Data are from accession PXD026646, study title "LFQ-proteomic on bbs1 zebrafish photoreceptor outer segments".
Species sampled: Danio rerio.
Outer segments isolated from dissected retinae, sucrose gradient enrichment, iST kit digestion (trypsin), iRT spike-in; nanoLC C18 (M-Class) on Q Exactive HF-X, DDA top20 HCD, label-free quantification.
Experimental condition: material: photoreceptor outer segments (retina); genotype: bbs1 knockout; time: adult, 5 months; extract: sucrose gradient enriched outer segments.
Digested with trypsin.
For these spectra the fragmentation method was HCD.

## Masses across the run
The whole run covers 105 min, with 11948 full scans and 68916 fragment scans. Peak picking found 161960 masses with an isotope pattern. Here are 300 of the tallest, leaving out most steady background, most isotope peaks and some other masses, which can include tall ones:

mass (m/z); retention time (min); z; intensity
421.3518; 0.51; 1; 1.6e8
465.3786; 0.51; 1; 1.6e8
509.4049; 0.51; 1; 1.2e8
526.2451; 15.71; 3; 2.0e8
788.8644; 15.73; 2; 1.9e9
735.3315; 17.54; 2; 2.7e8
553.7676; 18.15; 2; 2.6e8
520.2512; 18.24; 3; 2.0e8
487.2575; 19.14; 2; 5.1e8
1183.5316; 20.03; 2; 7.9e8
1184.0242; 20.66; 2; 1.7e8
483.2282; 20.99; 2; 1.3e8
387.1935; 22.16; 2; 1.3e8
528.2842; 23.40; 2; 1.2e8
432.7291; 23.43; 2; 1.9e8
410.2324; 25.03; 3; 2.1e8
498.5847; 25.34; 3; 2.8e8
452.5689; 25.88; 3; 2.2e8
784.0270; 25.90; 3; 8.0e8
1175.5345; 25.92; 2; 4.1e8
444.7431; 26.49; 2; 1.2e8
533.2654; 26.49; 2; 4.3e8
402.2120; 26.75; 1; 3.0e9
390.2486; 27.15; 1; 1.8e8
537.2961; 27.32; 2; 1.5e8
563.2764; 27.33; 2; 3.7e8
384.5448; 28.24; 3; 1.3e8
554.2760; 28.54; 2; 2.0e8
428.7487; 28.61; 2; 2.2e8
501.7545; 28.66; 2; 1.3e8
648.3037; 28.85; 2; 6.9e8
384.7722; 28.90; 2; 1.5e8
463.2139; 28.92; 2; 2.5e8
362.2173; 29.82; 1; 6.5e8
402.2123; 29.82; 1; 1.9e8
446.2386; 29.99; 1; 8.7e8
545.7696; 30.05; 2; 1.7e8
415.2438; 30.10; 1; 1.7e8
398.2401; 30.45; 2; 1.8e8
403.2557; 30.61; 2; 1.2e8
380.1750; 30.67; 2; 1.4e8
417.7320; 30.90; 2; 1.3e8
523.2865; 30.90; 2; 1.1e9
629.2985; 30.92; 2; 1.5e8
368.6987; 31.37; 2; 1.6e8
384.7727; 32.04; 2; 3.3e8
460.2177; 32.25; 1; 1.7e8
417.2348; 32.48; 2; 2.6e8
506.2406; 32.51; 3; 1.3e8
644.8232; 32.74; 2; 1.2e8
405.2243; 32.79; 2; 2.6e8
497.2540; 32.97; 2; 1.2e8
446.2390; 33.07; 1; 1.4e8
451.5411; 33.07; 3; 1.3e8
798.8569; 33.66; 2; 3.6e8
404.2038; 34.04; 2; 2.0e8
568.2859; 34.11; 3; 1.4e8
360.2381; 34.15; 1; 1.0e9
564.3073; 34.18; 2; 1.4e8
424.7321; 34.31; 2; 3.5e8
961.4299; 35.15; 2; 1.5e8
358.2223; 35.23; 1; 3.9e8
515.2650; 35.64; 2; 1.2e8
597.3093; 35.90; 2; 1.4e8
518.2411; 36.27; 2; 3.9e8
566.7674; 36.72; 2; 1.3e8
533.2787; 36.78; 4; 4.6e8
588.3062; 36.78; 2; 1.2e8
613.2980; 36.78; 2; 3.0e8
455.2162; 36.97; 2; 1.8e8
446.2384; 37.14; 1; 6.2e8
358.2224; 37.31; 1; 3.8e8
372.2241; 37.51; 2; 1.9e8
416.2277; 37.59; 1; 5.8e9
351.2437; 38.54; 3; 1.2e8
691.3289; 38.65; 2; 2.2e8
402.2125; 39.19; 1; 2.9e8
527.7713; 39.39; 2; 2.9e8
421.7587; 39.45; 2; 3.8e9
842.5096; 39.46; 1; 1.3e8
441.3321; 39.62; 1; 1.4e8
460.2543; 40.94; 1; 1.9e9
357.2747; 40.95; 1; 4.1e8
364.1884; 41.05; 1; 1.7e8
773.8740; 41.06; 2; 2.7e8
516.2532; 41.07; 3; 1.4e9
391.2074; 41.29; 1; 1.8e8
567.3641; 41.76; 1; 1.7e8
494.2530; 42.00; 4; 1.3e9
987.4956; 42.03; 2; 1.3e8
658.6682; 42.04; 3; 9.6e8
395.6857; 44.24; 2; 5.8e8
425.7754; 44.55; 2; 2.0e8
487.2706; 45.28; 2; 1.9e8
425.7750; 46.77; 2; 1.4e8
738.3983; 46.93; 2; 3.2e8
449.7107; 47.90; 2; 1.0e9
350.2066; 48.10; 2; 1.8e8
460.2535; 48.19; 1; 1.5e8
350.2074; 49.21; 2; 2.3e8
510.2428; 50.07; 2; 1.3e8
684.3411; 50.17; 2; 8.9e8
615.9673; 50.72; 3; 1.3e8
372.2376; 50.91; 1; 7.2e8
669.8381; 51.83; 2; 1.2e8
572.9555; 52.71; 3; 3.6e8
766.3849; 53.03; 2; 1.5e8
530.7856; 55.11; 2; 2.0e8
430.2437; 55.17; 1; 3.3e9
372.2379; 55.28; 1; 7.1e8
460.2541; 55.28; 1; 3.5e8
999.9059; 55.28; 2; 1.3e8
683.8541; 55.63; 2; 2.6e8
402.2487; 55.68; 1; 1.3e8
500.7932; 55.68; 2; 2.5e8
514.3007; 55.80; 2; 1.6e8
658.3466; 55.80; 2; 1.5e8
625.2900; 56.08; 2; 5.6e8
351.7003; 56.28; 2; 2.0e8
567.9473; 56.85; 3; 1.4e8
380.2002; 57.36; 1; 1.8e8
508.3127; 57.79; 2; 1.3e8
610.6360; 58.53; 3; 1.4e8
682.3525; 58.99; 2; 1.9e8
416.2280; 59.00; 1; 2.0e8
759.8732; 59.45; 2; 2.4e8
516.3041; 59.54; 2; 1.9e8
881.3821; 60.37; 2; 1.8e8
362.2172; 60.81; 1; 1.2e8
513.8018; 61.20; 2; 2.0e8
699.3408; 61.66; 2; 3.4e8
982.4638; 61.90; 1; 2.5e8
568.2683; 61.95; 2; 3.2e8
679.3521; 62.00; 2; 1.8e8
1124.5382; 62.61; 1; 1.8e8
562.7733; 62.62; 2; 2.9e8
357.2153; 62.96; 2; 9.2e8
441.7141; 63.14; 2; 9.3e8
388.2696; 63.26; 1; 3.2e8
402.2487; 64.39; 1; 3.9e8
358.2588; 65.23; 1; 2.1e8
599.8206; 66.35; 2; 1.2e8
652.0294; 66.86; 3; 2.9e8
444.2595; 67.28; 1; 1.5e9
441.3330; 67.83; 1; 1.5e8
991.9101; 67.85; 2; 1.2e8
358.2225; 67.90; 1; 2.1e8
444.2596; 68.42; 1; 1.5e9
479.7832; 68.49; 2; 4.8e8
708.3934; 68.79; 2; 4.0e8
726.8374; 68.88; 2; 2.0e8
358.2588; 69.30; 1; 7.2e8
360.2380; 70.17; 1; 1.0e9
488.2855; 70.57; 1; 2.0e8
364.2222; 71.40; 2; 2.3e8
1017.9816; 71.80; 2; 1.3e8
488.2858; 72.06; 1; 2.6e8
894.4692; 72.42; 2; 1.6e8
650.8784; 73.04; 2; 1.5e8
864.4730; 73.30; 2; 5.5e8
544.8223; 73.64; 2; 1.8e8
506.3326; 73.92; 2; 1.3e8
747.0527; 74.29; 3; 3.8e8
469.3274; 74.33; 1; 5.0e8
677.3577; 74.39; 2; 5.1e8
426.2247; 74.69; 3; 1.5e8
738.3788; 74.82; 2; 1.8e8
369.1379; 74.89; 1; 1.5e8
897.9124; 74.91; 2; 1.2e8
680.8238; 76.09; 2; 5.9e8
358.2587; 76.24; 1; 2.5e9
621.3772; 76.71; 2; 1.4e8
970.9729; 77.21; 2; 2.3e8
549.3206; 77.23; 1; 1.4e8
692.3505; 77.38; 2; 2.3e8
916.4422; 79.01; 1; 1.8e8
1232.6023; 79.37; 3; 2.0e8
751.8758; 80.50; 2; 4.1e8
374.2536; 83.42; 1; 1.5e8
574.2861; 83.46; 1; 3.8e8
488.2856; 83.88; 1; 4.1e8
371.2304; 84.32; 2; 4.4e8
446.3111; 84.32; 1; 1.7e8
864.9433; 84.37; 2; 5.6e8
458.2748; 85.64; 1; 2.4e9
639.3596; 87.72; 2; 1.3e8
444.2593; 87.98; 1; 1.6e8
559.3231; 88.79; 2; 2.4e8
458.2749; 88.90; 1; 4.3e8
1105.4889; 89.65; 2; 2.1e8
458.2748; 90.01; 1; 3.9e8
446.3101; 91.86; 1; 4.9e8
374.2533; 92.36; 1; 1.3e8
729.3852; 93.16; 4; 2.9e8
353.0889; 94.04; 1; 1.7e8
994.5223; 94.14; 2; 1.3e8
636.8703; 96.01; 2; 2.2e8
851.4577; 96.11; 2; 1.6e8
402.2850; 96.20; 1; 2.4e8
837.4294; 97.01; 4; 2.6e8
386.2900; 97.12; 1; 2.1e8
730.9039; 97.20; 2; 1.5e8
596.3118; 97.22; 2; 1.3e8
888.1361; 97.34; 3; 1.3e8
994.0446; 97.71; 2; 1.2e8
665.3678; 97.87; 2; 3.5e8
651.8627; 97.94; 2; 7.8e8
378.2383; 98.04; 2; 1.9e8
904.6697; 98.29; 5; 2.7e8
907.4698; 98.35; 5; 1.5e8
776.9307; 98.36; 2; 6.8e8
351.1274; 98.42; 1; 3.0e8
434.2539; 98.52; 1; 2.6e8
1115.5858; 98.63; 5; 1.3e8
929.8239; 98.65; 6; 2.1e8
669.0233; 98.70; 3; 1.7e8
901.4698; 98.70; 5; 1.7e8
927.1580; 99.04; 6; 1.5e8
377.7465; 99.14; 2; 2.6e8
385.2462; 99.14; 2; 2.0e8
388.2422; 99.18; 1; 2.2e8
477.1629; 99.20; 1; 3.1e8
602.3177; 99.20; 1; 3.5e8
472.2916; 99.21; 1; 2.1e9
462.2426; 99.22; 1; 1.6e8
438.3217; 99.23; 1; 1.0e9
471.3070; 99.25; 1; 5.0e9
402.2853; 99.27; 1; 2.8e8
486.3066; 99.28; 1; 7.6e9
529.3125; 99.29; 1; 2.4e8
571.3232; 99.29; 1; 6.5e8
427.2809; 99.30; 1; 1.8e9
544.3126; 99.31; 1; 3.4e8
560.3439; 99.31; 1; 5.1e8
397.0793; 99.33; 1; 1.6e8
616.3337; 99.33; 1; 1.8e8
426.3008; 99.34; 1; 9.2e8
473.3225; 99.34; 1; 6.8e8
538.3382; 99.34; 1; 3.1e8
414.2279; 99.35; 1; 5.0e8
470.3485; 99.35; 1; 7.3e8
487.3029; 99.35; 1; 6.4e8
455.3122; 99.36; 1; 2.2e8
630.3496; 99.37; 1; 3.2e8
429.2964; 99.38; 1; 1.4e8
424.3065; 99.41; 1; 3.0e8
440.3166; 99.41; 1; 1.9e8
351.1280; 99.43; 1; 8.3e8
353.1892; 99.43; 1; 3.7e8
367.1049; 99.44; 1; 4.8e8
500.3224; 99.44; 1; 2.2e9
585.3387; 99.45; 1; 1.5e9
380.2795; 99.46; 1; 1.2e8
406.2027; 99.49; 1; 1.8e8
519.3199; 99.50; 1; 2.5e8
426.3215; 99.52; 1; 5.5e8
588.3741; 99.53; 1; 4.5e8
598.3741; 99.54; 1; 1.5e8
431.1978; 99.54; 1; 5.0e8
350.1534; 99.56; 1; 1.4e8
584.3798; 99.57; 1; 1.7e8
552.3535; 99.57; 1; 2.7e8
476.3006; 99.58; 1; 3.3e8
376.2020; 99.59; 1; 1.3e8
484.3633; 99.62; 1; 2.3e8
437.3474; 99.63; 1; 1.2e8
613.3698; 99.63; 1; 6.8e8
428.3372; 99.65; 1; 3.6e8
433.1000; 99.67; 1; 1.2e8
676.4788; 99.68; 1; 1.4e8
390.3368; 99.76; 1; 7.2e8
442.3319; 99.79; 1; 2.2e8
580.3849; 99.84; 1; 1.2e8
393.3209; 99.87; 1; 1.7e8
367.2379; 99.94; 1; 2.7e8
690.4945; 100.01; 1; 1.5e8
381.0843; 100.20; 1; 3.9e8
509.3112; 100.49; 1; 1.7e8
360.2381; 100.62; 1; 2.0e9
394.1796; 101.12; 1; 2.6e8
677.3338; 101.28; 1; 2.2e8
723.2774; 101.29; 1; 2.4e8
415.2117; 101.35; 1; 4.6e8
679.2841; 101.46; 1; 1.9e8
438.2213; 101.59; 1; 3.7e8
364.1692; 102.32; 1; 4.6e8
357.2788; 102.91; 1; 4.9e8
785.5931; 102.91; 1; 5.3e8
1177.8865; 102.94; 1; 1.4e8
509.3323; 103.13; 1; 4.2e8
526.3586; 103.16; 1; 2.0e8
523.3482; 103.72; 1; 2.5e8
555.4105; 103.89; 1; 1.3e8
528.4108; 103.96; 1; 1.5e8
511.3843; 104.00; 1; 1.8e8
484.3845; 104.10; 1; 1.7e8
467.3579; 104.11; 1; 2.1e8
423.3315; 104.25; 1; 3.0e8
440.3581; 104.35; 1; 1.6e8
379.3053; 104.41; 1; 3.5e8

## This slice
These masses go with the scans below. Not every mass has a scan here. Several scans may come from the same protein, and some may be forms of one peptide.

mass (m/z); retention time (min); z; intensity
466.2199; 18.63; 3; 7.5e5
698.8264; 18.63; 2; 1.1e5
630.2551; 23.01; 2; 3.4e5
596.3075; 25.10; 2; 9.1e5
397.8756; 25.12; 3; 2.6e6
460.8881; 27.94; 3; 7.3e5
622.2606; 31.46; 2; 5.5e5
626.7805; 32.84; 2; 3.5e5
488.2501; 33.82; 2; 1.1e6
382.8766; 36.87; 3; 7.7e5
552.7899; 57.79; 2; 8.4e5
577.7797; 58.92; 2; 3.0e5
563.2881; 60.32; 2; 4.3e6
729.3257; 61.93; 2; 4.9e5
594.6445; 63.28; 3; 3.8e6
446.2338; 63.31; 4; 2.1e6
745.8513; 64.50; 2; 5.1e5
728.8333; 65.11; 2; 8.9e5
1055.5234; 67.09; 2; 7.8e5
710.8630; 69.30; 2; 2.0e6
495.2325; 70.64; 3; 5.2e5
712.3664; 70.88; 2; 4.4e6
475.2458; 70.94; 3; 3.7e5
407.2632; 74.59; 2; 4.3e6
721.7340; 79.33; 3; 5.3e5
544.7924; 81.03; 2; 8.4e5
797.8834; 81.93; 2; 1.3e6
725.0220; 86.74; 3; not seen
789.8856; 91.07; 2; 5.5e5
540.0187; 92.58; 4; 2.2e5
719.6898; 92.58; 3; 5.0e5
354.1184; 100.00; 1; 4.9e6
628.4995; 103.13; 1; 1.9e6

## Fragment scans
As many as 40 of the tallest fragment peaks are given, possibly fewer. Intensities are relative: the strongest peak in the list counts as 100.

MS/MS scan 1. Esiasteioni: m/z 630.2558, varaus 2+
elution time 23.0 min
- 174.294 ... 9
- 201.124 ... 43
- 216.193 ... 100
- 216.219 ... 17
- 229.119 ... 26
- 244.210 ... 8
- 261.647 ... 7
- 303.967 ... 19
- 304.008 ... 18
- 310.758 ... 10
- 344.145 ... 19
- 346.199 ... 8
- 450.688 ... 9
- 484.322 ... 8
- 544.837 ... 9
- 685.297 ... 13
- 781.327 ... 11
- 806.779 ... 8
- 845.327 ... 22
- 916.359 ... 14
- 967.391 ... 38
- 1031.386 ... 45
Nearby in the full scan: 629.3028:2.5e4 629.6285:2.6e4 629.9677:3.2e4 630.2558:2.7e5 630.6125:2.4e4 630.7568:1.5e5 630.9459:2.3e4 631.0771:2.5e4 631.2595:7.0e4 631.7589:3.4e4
Ranked matches:
#1 VEDAC[+57.0215]EM[+15.9949]YAR [good, 90%]
Protein: Zgc:112161 (napba, Q502J1)
Assigned peaks: a2 = 201.124, b2 = 229.119, b3 = 344.145, y5 = 685.297, y6-CH4SO = 781.327, y6 = 845.327, y7 = 916.359, y8-CH4SO = 967.391, y8 = 1031.386

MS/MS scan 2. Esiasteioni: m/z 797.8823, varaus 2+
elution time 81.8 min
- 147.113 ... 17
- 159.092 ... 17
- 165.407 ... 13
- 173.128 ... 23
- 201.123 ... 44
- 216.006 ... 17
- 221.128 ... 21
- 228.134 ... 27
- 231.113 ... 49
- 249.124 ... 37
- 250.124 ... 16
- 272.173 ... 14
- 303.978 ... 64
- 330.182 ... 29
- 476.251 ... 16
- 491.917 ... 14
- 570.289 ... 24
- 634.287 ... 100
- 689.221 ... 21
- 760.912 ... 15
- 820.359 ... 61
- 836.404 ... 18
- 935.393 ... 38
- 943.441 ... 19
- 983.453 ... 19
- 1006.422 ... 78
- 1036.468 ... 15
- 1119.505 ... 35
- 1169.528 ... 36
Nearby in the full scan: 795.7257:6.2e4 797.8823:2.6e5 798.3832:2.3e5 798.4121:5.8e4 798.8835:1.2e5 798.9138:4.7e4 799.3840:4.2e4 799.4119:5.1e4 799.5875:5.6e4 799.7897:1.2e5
Ranked matches:
#1 FTVQLADWPGDM[+15.9949]AK [firm, 99%]
Protein: L-threonine ammonia-lyase (LOC100331665, A0AC58H3C9)
Assigned peaks: y1 = 147.113, imm W = 159.092, y2-NH3 = 201.123, a2 = 221.128, int(VQ) = 228.134, b2-H2O = 231.113, b2 = 249.124, b3-H2O = 330.182, b4 = 476.251, y6-CH4SO = 570.289, y6 = 634.287, y7 = 820.359, y8 = 935.393, y9 = 1006.422, y10 = 1119.505

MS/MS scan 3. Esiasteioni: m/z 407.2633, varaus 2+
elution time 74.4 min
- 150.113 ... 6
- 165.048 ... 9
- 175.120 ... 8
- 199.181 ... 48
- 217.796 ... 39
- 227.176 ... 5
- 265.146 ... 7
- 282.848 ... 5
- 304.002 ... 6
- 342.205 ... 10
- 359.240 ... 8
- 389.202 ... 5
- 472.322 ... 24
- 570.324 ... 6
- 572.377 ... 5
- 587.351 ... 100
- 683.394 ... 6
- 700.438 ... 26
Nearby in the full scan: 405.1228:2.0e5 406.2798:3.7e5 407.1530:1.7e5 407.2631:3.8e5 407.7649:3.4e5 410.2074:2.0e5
Ranked matches:
#1 LLDLLAR [firm, 98%]
Protein: L-threonine ammonia-lyase (LOC100331665, A0AC58H3C9)
Assigned peaks: y1 = 175.120, a2 = 199.181, b2 = 227.176, b3 = 342.205, y3 = 359.240, y4 = 472.322, y5-NH3 = 570.324, y5 = 587.351, y6 = 700.438

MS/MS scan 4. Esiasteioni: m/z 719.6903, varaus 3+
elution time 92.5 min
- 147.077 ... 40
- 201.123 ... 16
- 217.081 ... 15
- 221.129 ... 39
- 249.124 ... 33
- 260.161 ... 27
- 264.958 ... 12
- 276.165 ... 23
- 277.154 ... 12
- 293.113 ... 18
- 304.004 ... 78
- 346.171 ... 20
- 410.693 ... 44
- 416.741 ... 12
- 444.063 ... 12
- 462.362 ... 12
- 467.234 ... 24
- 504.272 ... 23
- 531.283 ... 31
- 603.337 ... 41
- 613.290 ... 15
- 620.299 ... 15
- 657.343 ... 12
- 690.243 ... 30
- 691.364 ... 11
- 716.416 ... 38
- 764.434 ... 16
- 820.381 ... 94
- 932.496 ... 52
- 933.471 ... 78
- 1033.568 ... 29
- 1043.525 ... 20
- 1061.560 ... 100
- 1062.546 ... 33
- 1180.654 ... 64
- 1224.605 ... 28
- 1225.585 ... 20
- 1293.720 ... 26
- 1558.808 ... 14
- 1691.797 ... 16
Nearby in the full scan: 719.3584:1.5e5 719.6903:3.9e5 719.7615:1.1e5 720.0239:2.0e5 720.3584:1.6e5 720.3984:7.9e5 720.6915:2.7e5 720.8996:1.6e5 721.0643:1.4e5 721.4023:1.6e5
Ranked matches:
#1 HHMTIAEIYESELVDIEK [good, 90%]
Protein: Zgc:112161 (napba, Q502J1)
Assigned peaks: int(ES) = 217.081, int(IY) = 277.154, int(YE) = 293.113, b6 2+ = 346.171, b7 2+ = 410.693, b8 2+ = 467.234, y4 = 504.272, y5 = 603.337, b10 2+ = 613.290, b5 = 620.299, y6 = 716.416, b7 = 820.381, y8 = 932.496, b8 = 933.471, y9-H2O = 1043.525, y10 = 1224.605, b10 = 1225.585

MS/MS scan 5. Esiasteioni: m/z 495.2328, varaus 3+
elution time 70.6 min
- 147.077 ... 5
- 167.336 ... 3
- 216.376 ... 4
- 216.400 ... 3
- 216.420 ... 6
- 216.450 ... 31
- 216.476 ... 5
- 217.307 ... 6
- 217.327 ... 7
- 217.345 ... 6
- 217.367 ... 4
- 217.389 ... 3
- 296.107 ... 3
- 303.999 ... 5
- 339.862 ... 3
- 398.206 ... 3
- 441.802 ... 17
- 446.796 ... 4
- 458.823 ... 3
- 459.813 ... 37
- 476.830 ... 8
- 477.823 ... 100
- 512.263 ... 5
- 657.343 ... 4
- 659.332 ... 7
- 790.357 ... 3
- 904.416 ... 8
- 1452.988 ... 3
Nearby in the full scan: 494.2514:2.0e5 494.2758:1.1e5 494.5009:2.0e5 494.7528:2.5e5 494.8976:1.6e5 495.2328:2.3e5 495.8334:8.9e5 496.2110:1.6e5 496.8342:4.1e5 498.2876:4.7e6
Ranked matches:
#1 SSGSFLGGMFGGNHK selected as M+1 [good, 90%]
Protein: Zgc:112161 (napba, Q502J1)
Assigned peaks: a2 = 147.077, y5 = 512.263, y6 = 659.332, y7 = 790.357, y9 = 904.416

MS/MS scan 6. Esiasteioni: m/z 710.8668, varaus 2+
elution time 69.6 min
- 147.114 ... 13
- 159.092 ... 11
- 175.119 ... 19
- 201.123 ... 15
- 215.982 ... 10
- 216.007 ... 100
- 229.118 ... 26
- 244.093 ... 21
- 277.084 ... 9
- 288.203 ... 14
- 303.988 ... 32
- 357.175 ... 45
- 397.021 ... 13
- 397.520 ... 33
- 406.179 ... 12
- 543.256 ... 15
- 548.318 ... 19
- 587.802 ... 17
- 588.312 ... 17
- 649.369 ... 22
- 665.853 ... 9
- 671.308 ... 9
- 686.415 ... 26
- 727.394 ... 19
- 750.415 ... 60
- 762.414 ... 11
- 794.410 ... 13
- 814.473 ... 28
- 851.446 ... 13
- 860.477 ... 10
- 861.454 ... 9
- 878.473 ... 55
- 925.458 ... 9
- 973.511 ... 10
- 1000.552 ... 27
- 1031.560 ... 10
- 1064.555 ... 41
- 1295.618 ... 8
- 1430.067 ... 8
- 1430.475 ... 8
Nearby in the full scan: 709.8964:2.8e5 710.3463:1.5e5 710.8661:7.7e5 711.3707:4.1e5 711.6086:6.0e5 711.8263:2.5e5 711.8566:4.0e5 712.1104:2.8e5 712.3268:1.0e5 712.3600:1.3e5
Ranked matches:
#1 LDQWQTTM[+15.9949]LLR [firm, 99%]
Protein: Zgc:112161 (napba, Q502J1)
Assigned peaks: imm W = 159.092, y1 = 175.119, a2 = 201.123, b2 = 229.118, int(DQ) = 244.093, y2 = 288.203, b3 = 357.175, b4 = 543.256, y4 = 548.318, y9-H2O 2+ = 587.802, y5 = 649.369, b5 = 671.308, y6-CH4SO = 686.415, y6 = 750.415, y7-CH4SO = 814.473, y7-H2O = 860.477, y7-NH3 = 861.454, y7 = 878.473, y8-CH4SO = 1000.552, y8 = 1064.555

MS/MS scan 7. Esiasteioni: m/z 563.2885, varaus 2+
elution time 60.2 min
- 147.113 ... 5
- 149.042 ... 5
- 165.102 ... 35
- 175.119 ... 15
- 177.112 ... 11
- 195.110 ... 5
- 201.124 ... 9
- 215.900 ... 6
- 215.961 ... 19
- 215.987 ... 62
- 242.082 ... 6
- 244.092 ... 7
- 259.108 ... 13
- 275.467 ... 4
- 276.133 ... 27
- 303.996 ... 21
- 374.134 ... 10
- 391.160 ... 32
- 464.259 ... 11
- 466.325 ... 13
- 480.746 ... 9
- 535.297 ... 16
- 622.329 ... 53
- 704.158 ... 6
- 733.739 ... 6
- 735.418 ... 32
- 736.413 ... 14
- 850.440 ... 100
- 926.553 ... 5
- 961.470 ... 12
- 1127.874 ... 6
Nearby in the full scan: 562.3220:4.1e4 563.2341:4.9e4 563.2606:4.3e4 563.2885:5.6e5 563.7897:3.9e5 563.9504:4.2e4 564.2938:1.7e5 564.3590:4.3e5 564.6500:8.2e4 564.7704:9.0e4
Ranked matches:
#1 FQDISAAAFR [firm, 99%]
Protein: L-threonine ammonia-lyase (LOC100331665, A0AC58H3C9)
Assigned peaks: y1 = 175.119, int(IS) = 201.124, int(QD) = 244.092, b2-NH3 = 259.108, b2 = 276.133, b3-NH3 = 374.134, b3 = 391.160, y4 = 464.259, y9-H2O 2+ = 480.746, y5 = 535.297, y6 = 622.329, y7 = 735.418, y8 = 850.440, y9-NH3 = 961.470

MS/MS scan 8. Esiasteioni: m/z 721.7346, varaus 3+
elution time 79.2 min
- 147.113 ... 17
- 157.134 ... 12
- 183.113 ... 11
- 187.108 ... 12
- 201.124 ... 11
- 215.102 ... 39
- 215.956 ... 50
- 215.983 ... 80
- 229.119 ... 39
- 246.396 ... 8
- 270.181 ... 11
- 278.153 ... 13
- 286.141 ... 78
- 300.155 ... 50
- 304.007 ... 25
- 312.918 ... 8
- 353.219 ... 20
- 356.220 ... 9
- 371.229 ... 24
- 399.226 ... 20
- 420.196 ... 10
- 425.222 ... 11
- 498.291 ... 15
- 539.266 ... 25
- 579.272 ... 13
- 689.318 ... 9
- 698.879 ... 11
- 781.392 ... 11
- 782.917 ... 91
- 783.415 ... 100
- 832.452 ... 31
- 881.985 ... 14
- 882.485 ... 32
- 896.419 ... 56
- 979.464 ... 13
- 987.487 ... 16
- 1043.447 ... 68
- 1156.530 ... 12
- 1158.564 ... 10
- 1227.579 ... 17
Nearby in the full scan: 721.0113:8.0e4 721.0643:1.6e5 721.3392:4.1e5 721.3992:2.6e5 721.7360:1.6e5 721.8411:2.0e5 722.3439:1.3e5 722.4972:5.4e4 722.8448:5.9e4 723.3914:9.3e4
Ranked matches:
#1 LDAVVVPAGGHC[+57.0215]GLLAGTAAAIK selected as M+2 [good, 90%]
Protein: L-threonine ammonia-lyase (LOC100331665, A0AC58H3C9)
Assigned peaks: y1 = 147.113, a2 = 201.124, b2 = 229.119, int(AVV) = 270.181, int(DAV) = 286.141, b3 = 300.155, a4 = 371.229, b4 = 399.226, b5 = 498.291, y15 2+ = 698.879, y17 2+ = 782.917, y17 2+ isotope = 783.415, y18 2+ = 832.452, y19 2+ = 881.985, y19 2+ isotope = 882.485, b12-H2O = 1158.564

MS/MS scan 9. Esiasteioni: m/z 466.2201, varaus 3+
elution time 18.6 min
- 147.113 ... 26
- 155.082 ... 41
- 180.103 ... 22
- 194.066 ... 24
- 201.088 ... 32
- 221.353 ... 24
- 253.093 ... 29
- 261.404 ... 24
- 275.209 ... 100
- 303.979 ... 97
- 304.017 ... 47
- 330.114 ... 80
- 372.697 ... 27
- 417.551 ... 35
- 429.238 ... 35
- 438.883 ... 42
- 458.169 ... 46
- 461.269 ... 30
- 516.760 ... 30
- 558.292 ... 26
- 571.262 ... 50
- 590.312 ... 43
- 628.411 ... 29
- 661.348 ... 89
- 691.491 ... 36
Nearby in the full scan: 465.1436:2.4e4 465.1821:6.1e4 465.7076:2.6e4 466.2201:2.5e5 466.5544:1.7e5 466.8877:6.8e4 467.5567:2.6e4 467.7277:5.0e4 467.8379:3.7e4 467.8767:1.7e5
Ranked matches:
#1 EAM[+15.9949]QLM[+15.9949]AEADKK [firm, 99%]
Protein: Zgc:112161 (napba, Q502J1)
Assigned peaks: y1 = 147.113, b2 = 201.088, y2 = 275.209, b3-H2O = 330.114, b4-H2O = 458.169, y4 = 461.269, y9-NH3 2+ = 516.760, b5-H2O = 571.262, y5 = 590.312, y6 = 661.348

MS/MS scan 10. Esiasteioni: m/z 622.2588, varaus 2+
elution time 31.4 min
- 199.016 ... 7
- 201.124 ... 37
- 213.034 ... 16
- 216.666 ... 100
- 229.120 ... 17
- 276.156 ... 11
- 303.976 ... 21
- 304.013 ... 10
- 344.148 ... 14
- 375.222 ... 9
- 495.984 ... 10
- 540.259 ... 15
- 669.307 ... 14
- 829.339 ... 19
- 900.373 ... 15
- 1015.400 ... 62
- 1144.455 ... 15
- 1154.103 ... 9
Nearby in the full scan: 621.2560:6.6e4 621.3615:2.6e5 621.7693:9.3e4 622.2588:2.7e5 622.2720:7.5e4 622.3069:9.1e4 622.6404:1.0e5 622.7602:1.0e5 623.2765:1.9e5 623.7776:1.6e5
Against scan 1, the neutral mass is about 15.99 Da lighter. Shared peaks include that scan's b2 and b3. Moved by the same mass: scan 1's y5 to 669.307, y6 to 829.339, y7 to 900.373, y8 to 1015.400.
Ranked matches:
#1 VEDAC[+57.0215]EMYAR [firm, 99%]
Protein: Zgc:112161 (napba, Q502J1)
Assigned peaks: a2 = 201.124, b2 = 229.120, b3 = 344.148, y4 = 540.259, y5 = 669.307, y6 = 829.339, y7 = 900.373, y8 = 1015.400, y9 = 1144.455

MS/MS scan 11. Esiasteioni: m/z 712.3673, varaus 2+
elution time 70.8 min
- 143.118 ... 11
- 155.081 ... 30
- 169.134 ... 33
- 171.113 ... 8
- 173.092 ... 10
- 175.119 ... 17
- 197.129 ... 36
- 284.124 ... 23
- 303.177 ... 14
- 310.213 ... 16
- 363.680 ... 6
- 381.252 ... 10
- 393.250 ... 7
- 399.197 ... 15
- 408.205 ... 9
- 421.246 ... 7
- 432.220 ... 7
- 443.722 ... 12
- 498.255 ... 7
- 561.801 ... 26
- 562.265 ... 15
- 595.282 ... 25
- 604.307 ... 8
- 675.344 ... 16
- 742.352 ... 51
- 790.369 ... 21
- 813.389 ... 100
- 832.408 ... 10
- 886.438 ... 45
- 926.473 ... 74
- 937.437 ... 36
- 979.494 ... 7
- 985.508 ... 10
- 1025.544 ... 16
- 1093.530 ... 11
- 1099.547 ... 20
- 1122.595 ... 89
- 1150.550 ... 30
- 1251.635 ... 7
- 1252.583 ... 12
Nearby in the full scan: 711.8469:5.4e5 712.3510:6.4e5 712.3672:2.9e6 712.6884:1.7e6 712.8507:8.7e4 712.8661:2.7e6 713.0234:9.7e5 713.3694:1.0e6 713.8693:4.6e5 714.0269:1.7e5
Ranked matches:
#1 ATEPVIAFYEQR [firm, 99%]
Protein: Adenylate kinase isoenzyme 1 isoform X1 (ak1, A0AC58JIH8)
Assigned peaks: b2-H2O = 155.081, int(PV-CO) = 169.134, b2 = 173.092, y1 = 175.119, int(PV) = 197.129, b3-H2O = 284.124, y2 = 303.177, int(PVI) = 310.213, int(PVIA) = 381.252, y3 = 432.220, b5 = 498.255, y9 2+ = 561.801, y4 = 595.282, y5 = 742.352, y6 = 813.389, y7 = 926.473, y8 = 1025.544, y9 = 1122.595, y10 = 1251.635
Further peaks fit a co-eluting peptide: RGTGGVDTAAVGGVFDISNADR (3+), giving y6 = 675.344, y7 = 790.369, b10 = 886.438, y8 = 937.437, b11 = 985.508, y10 = 1093.530, b13 = 1099.547, y11 = 1150.550

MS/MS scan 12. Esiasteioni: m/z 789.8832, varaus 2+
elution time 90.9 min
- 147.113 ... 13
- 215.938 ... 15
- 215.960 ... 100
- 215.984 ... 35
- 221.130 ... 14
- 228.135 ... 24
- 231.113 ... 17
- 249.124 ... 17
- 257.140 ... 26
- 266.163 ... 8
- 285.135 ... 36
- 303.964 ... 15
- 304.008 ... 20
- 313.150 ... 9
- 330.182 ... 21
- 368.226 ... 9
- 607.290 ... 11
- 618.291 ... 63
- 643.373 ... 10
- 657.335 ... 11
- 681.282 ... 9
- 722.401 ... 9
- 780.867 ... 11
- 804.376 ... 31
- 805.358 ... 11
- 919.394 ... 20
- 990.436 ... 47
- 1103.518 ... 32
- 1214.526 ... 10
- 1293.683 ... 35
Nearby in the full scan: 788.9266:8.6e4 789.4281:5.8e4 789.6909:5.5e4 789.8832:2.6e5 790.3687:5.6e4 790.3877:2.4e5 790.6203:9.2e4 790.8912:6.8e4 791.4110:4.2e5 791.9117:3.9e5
Compared with scan 2, the neutral mass is about 16.00 Da lighter. Shared peaks include scan 2's b2 and y1. Shifted by that mass: that scan's y6 to 618.291, y7 to 804.376, y8 to 919.394, y9 to 990.436, y10 to 1103.518.
Ranked matches:
#1 FTVQLADWPGDMAK [firm, 99%]
Protein: L-threonine ammonia-lyase (LOC100331665, A0AC58H3C9)
Assigned peaks: y1 = 147.113, a2 = 221.130, int(VQ) = 228.135, b2-H2O = 231.113, b2 = 249.124, b3-H2O = 330.182, y11-H2O 2+ = 607.290, y6 = 618.291, y7 = 804.376, y8 = 919.394, y9 = 990.436, y10 = 1103.518

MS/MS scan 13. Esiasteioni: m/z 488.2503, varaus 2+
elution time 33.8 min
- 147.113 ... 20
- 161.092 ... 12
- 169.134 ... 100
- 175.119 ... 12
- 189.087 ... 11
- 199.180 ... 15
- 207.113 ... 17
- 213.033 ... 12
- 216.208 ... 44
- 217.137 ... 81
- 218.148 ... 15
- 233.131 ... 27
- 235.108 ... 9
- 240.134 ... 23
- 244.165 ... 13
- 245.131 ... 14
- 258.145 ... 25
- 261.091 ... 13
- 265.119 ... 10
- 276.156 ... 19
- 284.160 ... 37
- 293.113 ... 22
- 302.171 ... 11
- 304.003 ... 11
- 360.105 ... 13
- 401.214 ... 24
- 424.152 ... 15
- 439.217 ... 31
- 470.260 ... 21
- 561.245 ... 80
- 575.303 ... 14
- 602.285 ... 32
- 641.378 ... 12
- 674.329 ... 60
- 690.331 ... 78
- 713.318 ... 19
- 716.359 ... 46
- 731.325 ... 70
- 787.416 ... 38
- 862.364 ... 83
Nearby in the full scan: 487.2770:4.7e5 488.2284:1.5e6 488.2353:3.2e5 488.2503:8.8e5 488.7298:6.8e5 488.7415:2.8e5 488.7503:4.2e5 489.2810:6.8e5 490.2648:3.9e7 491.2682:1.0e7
Ranked matches:
#1 STLIC[+57.0215]PER [firm, 99%]
Protein: L-threonine ammonia-lyase (LOC100331665, A0AC58H3C9)
Assigned peaks: a2 = 161.092, y1 = 175.119, b2 = 189.087, b3-H2O = 284.160, b3 = 302.171, y3 = 401.214, y4 = 561.245, y5 = 674.329, y6 = 787.416

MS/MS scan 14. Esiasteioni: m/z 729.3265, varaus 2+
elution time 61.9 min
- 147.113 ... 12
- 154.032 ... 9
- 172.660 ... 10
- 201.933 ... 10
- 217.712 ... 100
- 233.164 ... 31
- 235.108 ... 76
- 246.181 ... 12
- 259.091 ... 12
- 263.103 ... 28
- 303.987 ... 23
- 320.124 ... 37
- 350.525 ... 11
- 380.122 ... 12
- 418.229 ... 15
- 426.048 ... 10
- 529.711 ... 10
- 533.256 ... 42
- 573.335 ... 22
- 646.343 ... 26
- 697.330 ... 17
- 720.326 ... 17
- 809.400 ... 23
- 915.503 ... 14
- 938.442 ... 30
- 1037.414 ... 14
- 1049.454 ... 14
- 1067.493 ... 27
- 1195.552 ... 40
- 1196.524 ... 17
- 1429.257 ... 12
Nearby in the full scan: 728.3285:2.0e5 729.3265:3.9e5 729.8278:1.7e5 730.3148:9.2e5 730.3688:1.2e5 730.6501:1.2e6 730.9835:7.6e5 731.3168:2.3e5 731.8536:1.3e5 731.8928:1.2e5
Ranked matches:
#1 DFGAEEYLN[+0.9840]GDVK [firm, 99%]
Protein: L-threonine ammonia-lyase (LOC100331665, A0AC58H3C9)
Assigned peaks: y1 = 147.113, a2 = 235.108, y2 = 246.181, int(EE) = 259.091, b2 = 263.103, b3 = 320.124, y4 = 418.229, y5 = 533.256, y6 = 646.343, p-H2O 2+ = 720.326, y7 = 809.400, y8 = 938.442, y9 = 1067.493, y11 = 1195.552

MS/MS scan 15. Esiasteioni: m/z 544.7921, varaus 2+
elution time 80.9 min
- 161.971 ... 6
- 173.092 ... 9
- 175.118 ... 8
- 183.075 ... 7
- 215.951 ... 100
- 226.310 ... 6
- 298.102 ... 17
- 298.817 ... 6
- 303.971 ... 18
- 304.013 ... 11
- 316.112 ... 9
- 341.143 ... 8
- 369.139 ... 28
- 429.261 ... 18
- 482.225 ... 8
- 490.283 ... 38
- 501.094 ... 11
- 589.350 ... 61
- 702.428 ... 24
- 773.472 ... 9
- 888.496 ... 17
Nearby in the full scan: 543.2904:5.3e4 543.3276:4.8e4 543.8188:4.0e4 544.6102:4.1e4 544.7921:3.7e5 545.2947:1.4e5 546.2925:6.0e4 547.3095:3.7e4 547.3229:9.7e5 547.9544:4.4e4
Ranked matches:
#1 EADALVAMLR [firm, 99%]
Protein: L-threonine ammonia-lyase (LOC100331665, A0AC58H3C9)
Assigned peaks: a2 = 173.092, y1 = 175.118, b2-H2O = 183.075, b3-H2O = 298.102, b3 = 316.112, b4-H2O = 369.139, b5-H2O = 482.225, y4 = 490.283, y5 = 589.350, y6 = 702.428, y7 = 773.472, y8 = 888.496

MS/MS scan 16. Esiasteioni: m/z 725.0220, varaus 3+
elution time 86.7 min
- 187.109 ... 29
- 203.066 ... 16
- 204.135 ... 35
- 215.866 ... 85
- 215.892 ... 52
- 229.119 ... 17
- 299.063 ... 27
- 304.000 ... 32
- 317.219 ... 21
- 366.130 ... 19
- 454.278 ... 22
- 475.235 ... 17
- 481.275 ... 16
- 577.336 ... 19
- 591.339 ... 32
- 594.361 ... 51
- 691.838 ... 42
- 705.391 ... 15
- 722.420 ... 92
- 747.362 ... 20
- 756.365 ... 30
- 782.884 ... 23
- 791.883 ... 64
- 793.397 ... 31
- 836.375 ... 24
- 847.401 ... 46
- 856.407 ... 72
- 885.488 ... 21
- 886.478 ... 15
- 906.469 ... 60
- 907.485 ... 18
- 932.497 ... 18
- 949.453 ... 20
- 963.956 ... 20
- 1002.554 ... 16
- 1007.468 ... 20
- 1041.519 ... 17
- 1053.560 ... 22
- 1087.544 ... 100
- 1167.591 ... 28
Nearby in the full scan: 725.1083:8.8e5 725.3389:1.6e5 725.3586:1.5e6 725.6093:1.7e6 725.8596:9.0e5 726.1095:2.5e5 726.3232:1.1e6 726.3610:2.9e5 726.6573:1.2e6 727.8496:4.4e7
Against scan 4, this peptide measures about 16.00 Da heavier. Recurring here: that scan's y8. Moved by the same mass, divided by the ion's charge: scan 4's b7 to 836.375, b8 to 949.453, b8 2+ to 475.235.
Ranked matches:
#1 HHM[+15.9949]TIAEIYESELVDIEK [tentative, 60%]
Protein: Zgc:112161 (napba, Q502J1), if the peptide is right
Assigned peaks: b8 2+ = 475.235, b7 = 836.375, y8 = 932.497, b8 = 949.453
Further peaks fit a co-eluting peptide: VPLNGIQYSDVEAESQNFLSDHHLGK (4+), giving y2 = 204.135, y3 = 317.219, y4 = 454.278, b5 = 481.275, y5 = 591.339, b6 = 594.361, b7 = 722.420, y7 = 793.397, b8 = 885.488, b10 = 1087.544, y10 = 1167.591

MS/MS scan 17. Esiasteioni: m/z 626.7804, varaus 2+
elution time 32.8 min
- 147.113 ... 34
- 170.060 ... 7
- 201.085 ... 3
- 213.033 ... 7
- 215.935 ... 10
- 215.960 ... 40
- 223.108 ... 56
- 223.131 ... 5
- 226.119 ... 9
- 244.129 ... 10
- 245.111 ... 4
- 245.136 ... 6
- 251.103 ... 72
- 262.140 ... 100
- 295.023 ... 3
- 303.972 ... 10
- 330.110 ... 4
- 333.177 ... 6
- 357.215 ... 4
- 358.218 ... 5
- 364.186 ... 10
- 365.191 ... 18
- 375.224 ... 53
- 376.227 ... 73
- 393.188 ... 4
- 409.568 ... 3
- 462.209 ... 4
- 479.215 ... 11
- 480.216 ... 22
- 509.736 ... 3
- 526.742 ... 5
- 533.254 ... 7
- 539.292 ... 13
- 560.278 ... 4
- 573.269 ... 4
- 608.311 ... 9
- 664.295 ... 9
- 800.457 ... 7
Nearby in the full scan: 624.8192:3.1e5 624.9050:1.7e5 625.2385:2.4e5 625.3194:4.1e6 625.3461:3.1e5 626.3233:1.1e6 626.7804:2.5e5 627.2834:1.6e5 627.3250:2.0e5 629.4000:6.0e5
Ranked matches:
#1 EAM[+15.9949]QLMAEADK [good, 95%]
Protein: Zgc:112161 (napba, Q502J1)
Assigned peaks: y1 = 147.113, b2 = 201.085, y2-H2O = 244.129, y2-NH3 = 245.111, y2 = 262.140, b3-H2O = 330.110, y3 = 333.177, y9 2+ = 526.742, y5 = 533.254, y6 = 664.295

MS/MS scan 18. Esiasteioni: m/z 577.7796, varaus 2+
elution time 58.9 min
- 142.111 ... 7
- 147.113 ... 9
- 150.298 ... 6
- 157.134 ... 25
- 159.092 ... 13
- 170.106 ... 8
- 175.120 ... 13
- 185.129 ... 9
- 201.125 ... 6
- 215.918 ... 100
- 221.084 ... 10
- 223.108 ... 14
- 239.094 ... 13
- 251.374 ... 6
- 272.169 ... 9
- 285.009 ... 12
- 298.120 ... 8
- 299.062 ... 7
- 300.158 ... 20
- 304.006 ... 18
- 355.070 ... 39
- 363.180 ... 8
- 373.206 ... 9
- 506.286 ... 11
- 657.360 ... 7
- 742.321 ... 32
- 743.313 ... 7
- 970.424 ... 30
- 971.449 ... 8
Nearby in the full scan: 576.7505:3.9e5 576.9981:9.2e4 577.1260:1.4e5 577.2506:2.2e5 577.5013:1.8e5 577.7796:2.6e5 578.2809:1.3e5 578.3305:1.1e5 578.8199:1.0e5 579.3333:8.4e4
Ranked matches:
#1 AIDIYTDMGR [firm, 99%]
Protein: Zgc:112161 (napba, Q502J1)
Assigned peaks: a2 = 157.134, y1 = 175.120, b2 = 185.129, b3 = 300.158, y3 = 363.180, y6 = 742.321, y8 = 970.424

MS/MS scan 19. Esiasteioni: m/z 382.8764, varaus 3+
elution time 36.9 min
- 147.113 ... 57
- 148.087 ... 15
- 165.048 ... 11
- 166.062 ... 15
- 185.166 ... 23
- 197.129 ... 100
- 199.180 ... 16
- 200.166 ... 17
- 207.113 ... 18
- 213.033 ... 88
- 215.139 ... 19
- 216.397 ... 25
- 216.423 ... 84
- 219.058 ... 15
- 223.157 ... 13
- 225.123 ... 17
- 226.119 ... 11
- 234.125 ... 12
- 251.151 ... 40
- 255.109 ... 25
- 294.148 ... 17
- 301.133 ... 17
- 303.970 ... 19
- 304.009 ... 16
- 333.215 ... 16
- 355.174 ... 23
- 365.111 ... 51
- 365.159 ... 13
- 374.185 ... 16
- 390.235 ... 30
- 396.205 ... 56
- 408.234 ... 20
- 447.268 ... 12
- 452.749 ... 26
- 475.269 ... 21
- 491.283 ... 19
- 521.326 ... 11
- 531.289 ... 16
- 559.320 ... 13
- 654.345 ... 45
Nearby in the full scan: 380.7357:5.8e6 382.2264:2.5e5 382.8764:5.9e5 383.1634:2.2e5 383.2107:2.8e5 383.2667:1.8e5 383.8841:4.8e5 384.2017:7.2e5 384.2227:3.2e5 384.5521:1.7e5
Ranked matches:
#1 ELLHYTGSVK [firm, 99%]
Protein: L-threonine ammonia-lyase (LOC100331665, A0AC58H3C9)
Assigned peaks: y1 = 147.113, a2 = 215.139, b2-H2O = 225.123, y3 = 333.215, y4 = 390.235, y7 2+ = 396.205, y8 2+ = 452.749, b4-H2O = 475.269, y5 = 491.283, y6 = 654.345

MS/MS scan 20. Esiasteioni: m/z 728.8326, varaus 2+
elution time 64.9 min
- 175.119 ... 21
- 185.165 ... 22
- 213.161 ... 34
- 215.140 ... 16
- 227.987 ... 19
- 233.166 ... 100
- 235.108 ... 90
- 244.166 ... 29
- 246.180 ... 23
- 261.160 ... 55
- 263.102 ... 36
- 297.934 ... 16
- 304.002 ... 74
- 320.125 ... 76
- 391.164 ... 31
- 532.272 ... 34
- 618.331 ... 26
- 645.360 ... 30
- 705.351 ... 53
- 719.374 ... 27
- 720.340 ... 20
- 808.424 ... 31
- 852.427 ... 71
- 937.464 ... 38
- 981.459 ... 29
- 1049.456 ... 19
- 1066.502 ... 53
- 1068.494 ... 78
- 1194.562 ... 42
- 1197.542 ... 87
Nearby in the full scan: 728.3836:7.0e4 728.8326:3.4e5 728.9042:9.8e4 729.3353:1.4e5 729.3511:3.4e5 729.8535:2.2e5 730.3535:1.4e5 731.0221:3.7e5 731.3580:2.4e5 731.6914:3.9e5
Against scan 14, this peptide measures about 0.99 Da lighter. The peaks in common include that scan's b2, b3 and y2. Moved by the same mass: that scan's y5 to 532.272, y6 to 645.360, y7 to 808.424, y8 to 937.464, y9 to 1066.502.
Ranked matches:
#1 DFGAEEYLNGDVK [firm, 99%]
Protein: L-threonine ammonia-lyase (LOC100331665, A0AC58H3C9)
Assigned peaks: a2 = 235.108, y2 = 246.180, b2 = 263.102, b3 = 320.125, b4 = 391.164, y5 = 532.272, y6 = 645.360, y7 = 808.424, y8 = 937.464, y9 = 1066.502, y11 = 1194.562
Further peaks fit a co-eluting peptide: FLESEFSSENLR (2+), giving y1 = 175.119, b2 = 261.160, y6 = 705.351, y7 = 852.427, y8 = 981.459, y9 = 1068.494, y10 = 1197.542

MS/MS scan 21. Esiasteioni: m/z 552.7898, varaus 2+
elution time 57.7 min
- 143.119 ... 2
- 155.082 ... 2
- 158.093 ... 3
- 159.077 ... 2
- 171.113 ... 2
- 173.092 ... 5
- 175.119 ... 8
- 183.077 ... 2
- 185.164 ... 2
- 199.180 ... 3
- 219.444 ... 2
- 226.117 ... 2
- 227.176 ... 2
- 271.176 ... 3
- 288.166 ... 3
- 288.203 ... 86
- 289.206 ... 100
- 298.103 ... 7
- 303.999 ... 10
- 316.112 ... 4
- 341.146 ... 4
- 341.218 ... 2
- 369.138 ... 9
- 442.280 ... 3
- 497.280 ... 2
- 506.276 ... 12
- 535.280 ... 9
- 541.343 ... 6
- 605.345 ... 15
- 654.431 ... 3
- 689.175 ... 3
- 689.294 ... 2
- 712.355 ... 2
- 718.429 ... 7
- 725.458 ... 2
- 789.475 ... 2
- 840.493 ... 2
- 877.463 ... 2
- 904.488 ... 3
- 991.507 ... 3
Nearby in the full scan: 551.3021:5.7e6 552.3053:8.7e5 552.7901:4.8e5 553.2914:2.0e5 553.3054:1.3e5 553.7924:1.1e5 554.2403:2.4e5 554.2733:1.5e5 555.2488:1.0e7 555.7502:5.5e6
Against scan 15, the neutral mass is about 16.00 Da heavier. The peaks in common include scan 15's b3 and y1. Moved by the same mass: that scan's y4 to 506.276, y5 to 605.345, y6 to 718.429, y7 to 789.475, y8 to 904.488.
Ranked matches:
#1 EADALVAM[+15.9949]LR [firm, 99%]
Protein: L-threonine ammonia-lyase (LOC100331665, A0AC58H3C9)
Assigned peaks: int(VA-CO) = 143.119, y1-NH3 = 158.093, int(VA) = 171.113, a2 = 173.092, y1 = 175.119, b2-H2O = 183.077, y2-NH3 = 271.176, y2 = 288.203, b3-H2O = 298.103, b3 = 316.112, b4-H2O = 369.138, y4-CH4SO = 442.280, y4 = 506.276, y5-CH4SO = 541.343, y5 = 605.345, y6-CH4SO = 654.431, y6 = 718.429, y7 = 789.475, y8-CH4SO = 840.493, y8 = 904.488

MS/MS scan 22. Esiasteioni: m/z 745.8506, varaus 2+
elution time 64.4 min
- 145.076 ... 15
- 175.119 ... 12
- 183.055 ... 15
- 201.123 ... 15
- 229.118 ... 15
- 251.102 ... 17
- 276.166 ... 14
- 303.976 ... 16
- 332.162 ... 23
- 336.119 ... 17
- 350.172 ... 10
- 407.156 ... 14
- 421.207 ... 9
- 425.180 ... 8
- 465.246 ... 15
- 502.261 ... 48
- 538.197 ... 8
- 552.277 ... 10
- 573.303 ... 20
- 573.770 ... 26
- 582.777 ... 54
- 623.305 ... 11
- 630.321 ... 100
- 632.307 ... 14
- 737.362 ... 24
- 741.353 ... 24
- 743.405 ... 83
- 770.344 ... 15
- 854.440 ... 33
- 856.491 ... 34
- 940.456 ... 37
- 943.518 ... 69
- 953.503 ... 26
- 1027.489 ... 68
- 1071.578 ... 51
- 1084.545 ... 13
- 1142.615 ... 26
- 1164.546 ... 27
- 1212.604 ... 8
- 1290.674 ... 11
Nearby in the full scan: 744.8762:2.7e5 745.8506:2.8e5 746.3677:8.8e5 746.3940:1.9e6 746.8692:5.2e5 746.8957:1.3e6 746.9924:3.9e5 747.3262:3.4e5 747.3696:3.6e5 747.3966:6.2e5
Ranked matches:
#1 DYGAMVISYGSTAR [firm, 99%]
Protein: L-threonine ammonia-lyase (LOC100331665, A0AC58H3C9)
Assigned peaks: y1 = 175.119, a2 = 251.102, b3 = 336.119, b4 = 407.156, b5 = 538.197, y7 = 741.353, y8 = 854.440, y9 = 953.503, y10 = 1084.545, y12 = 1212.604

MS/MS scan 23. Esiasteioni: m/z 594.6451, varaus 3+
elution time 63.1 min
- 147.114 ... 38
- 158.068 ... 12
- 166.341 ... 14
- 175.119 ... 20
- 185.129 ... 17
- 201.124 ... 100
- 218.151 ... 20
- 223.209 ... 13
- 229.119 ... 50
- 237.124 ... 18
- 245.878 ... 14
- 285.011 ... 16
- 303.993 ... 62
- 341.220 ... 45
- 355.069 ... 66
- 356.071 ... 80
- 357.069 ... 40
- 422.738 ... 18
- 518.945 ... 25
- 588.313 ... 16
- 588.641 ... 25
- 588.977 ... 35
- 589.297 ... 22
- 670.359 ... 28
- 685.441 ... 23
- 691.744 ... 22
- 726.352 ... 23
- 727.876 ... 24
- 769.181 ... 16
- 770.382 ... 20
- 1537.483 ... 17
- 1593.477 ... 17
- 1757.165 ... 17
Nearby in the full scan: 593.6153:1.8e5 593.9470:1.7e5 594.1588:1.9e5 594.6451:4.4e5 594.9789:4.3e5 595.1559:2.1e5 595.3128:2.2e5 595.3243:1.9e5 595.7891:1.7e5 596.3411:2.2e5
Ranked matches:
#1 DLVDHSLGTHTFQLAK [good, 90%]
Protein: L-threonine ammonia-lyase (LOC100331665, A0AC58H3C9)
Assigned peaks: y1 = 147.114, a2 = 201.124, y2 = 218.151, b2 = 229.119, y7 2+ = 422.738, p-H2O 3+ = 588.641, p-NH3 3+ = 588.977, y12 2+ = 670.359, b13 2+ = 726.352, y13 2+ = 727.876

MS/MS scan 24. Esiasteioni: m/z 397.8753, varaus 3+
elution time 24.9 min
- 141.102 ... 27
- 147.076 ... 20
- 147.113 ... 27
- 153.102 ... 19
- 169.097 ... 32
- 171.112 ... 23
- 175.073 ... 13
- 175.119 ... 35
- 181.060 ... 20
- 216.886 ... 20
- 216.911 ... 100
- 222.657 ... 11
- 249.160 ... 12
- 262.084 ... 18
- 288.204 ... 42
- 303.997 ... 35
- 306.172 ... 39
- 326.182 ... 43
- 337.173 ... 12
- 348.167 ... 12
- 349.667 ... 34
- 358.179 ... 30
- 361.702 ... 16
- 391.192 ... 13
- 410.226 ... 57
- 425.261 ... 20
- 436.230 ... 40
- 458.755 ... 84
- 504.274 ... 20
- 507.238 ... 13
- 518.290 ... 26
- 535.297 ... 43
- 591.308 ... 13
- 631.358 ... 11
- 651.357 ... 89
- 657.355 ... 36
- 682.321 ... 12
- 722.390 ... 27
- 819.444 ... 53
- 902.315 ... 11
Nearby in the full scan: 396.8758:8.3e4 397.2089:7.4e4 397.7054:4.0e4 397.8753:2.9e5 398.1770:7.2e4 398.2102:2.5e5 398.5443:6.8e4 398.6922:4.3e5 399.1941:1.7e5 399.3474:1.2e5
Ranked matches:
#1 SSTPPAPEHLR [firm, 99%]
Protein: L-threonine ammonia-lyase (LOC100331665, A0AC58H3C9)
Assigned peaks: int(PA-CO) = 141.102, a2 = 147.076, int(PA) = 169.097, b2 = 175.073, y1 = 175.119, y2 = 288.204, y8 3+ = 306.172, y5 2+ = 326.182, y6 2+ = 361.702, y7 2+ = 410.226, y3 = 425.261, y8 2+ = 458.755, y5 = 651.357, y6 = 722.390, y7 = 819.444

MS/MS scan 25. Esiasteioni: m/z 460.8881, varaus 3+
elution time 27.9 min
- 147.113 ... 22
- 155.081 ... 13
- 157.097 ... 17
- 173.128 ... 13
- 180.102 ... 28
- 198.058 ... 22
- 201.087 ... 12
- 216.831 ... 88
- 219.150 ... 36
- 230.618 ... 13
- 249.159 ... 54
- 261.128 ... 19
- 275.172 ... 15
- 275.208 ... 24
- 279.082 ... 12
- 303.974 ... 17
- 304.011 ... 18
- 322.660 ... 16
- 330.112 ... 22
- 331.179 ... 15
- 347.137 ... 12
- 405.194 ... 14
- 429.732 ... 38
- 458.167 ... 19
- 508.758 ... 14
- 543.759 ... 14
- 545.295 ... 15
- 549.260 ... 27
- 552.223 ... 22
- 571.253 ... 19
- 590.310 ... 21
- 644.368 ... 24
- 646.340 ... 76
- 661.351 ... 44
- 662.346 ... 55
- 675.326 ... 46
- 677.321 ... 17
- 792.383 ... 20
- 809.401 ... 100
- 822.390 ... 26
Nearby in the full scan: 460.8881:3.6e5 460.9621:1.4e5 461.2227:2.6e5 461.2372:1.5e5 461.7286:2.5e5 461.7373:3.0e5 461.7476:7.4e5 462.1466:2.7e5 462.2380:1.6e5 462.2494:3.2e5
Compared with scan 9, this peptide measures about 16.00 Da lighter. Shared peaks include that scan's b2, y1, y2, y5 and y6.
Ranked matches:
#1 EAM[+15.9949]QLMAEADKK [firm, 99%]
Protein: Zgc:112161 (napba, Q502J1)
Assigned peaks: y1 = 147.113, b2 = 201.087, y2 = 275.208, b3-H2O = 330.112, y6 2+ = 331.179, int(AM[+15.9949]Q) = 347.137, b4-H2O = 458.167, y9-NH3 2+ = 508.758, b5-H2O = 571.253, y5 = 590.310, y6 = 661.351

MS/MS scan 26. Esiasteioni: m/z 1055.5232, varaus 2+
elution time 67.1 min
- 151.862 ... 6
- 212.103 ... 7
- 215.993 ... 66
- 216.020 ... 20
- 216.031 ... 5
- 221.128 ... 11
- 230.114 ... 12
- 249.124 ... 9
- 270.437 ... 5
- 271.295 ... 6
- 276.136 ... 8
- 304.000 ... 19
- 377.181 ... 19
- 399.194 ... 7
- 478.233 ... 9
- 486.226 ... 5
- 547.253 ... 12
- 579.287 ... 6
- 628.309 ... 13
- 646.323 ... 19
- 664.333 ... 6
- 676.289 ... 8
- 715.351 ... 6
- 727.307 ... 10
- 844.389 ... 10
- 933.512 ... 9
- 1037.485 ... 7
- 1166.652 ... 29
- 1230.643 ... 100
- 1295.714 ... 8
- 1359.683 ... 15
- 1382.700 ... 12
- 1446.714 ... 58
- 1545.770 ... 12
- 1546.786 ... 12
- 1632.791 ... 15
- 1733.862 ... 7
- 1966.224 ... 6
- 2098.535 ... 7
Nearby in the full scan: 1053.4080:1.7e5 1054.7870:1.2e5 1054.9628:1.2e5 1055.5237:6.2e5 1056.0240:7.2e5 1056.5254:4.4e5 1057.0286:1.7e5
Ranked matches:
#1 TFQTSVSEPAELQLM[+15.9949]STPK [firm, 99%]
Protein: L-threonine ammonia-lyase (LOC100331665, A0AC58H3C9)
Assigned peaks: int(QT-H2O) = 212.103, a2 = 221.128, int(QT) = 230.114, b2 = 249.124, int(FQ) = 276.136, b3 = 377.181, b4 = 478.233, b5-H2O = 547.253, y5 = 579.287, b6-H2O = 646.323, b6 = 664.333, y13-NH3 2+ = 715.351, y8 = 933.512, y11 = 1230.643, y12 = 1359.683, y13 = 1446.714, y14 = 1545.770, y14 isotope = 1546.786, y15 = 1632.791, y16 = 1733.862

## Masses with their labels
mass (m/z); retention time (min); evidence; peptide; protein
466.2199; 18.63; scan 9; EAM[+15.9949]QLM[+15.9949]AEADKK; napba
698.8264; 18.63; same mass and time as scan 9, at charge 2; EAM[+15.9949]QLM[+15.9949]AEADKK; napba
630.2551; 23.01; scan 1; VEDAC[+57.0215]EM[+15.9949]YAR; napba
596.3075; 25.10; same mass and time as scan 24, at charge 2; SSTPPAPEHLR; L-threonine ammonia-lyase (A0AC58H3C9)
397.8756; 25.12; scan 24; SSTPPAPEHLR; L-threonine ammonia-lyase (A0AC58H3C9)
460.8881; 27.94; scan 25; EAM[+15.9949]QLMAEADKK; napba
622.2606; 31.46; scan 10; VEDAC[+57.0215]EMYAR; napba
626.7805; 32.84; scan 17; EAM[+15.9949]QLMAEADK; napba
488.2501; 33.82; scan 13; STLIC[+57.0215]PER; L-threonine ammonia-lyase (A0AC58H3C9)
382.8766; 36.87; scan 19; ELLHYTGSVK; L-threonine ammonia-lyase (A0AC58H3C9)
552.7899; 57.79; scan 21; EADALVAM[+15.9949]LR; L-threonine ammonia-lyase (A0AC58H3C9)
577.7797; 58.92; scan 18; AIDIYTDMGR; napba
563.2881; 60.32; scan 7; FQDISAAAFR; L-threonine ammonia-lyase (A0AC58H3C9)
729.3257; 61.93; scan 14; DFGAEEYLN[+0.9840]GDVK; L-threonine ammonia-lyase (A0AC58H3C9)
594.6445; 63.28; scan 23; DLVDHSLGTHTFQLAK; L-threonine ammonia-lyase (A0AC58H3C9)
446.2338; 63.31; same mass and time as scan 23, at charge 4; DLVDHSLGTHTFQLAK; L-threonine ammonia-lyase (A0AC58H3C9)
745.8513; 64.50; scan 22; DYGAMVISYGSTAR; L-threonine ammonia-lyase (A0AC58H3C9)
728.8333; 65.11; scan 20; DFGAEEYLNGDVK; L-threonine ammonia-lyase (A0AC58H3C9)
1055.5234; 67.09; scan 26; TFQTSVSEPAELQLM[+15.9949]STPK; L-threonine ammonia-lyase (A0AC58H3C9)
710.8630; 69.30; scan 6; LDQWQTTM[+15.9949]LLR; napba
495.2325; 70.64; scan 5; SSGSFLGGMFGGNHK selected as M+1; napba
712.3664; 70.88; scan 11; ATEPVIAFYEQR; ak1
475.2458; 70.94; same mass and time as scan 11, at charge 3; ATEPVIAFYEQR; ak1
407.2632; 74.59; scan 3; LLDLLAR; L-threonine ammonia-lyase (A0AC58H3C9)
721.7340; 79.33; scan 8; LDAVVVPAGGHC[+57.0215]GLLAGTAAAIK selected as M+2; L-threonine ammonia-lyase (A0AC58H3C9)
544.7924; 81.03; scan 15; EADALVAMLR; L-threonine ammonia-lyase (A0AC58H3C9)
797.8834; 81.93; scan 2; FTVQLADWPGDM[+15.9949]AK; L-threonine ammonia-lyase (A0AC58H3C9)
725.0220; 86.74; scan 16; HHM[+15.9949]TIAEIYESELVDIEK (uncertain); napba, if the peptide is right
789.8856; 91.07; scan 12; FTVQLADWPGDMAK; L-threonine ammonia-lyase (A0AC58H3C9)
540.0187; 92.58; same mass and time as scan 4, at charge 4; HHMTIAEIYESELVDIEK; napba
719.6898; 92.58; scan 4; HHMTIAEIYESELVDIEK; napba
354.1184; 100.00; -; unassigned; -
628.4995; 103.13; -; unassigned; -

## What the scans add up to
- Scans 1, 4, 5, 6, 9, 10, 17, 18 and 25: 7 peptides of Zgc:112161 (napba, Q502J1). These scans cover residues 9-20, 23-47, 107-116, 123-140 and 272-282 of its 295 residues. Scan 16 may belong here too.
- Scans 2, 3, 7, 8, 12, 13, 14, 15, 19, 20, 21, 22, 23, 24 and 26: 12 peptides of L-threonine ammonia-lyase (LOC100331665, A0AC58H3C9). These scans cover residues 202-209, 212-243, 255-275, 304-313, 374-387, 431-453, 496-511, 522-531 and 595-615 of its 670 residues.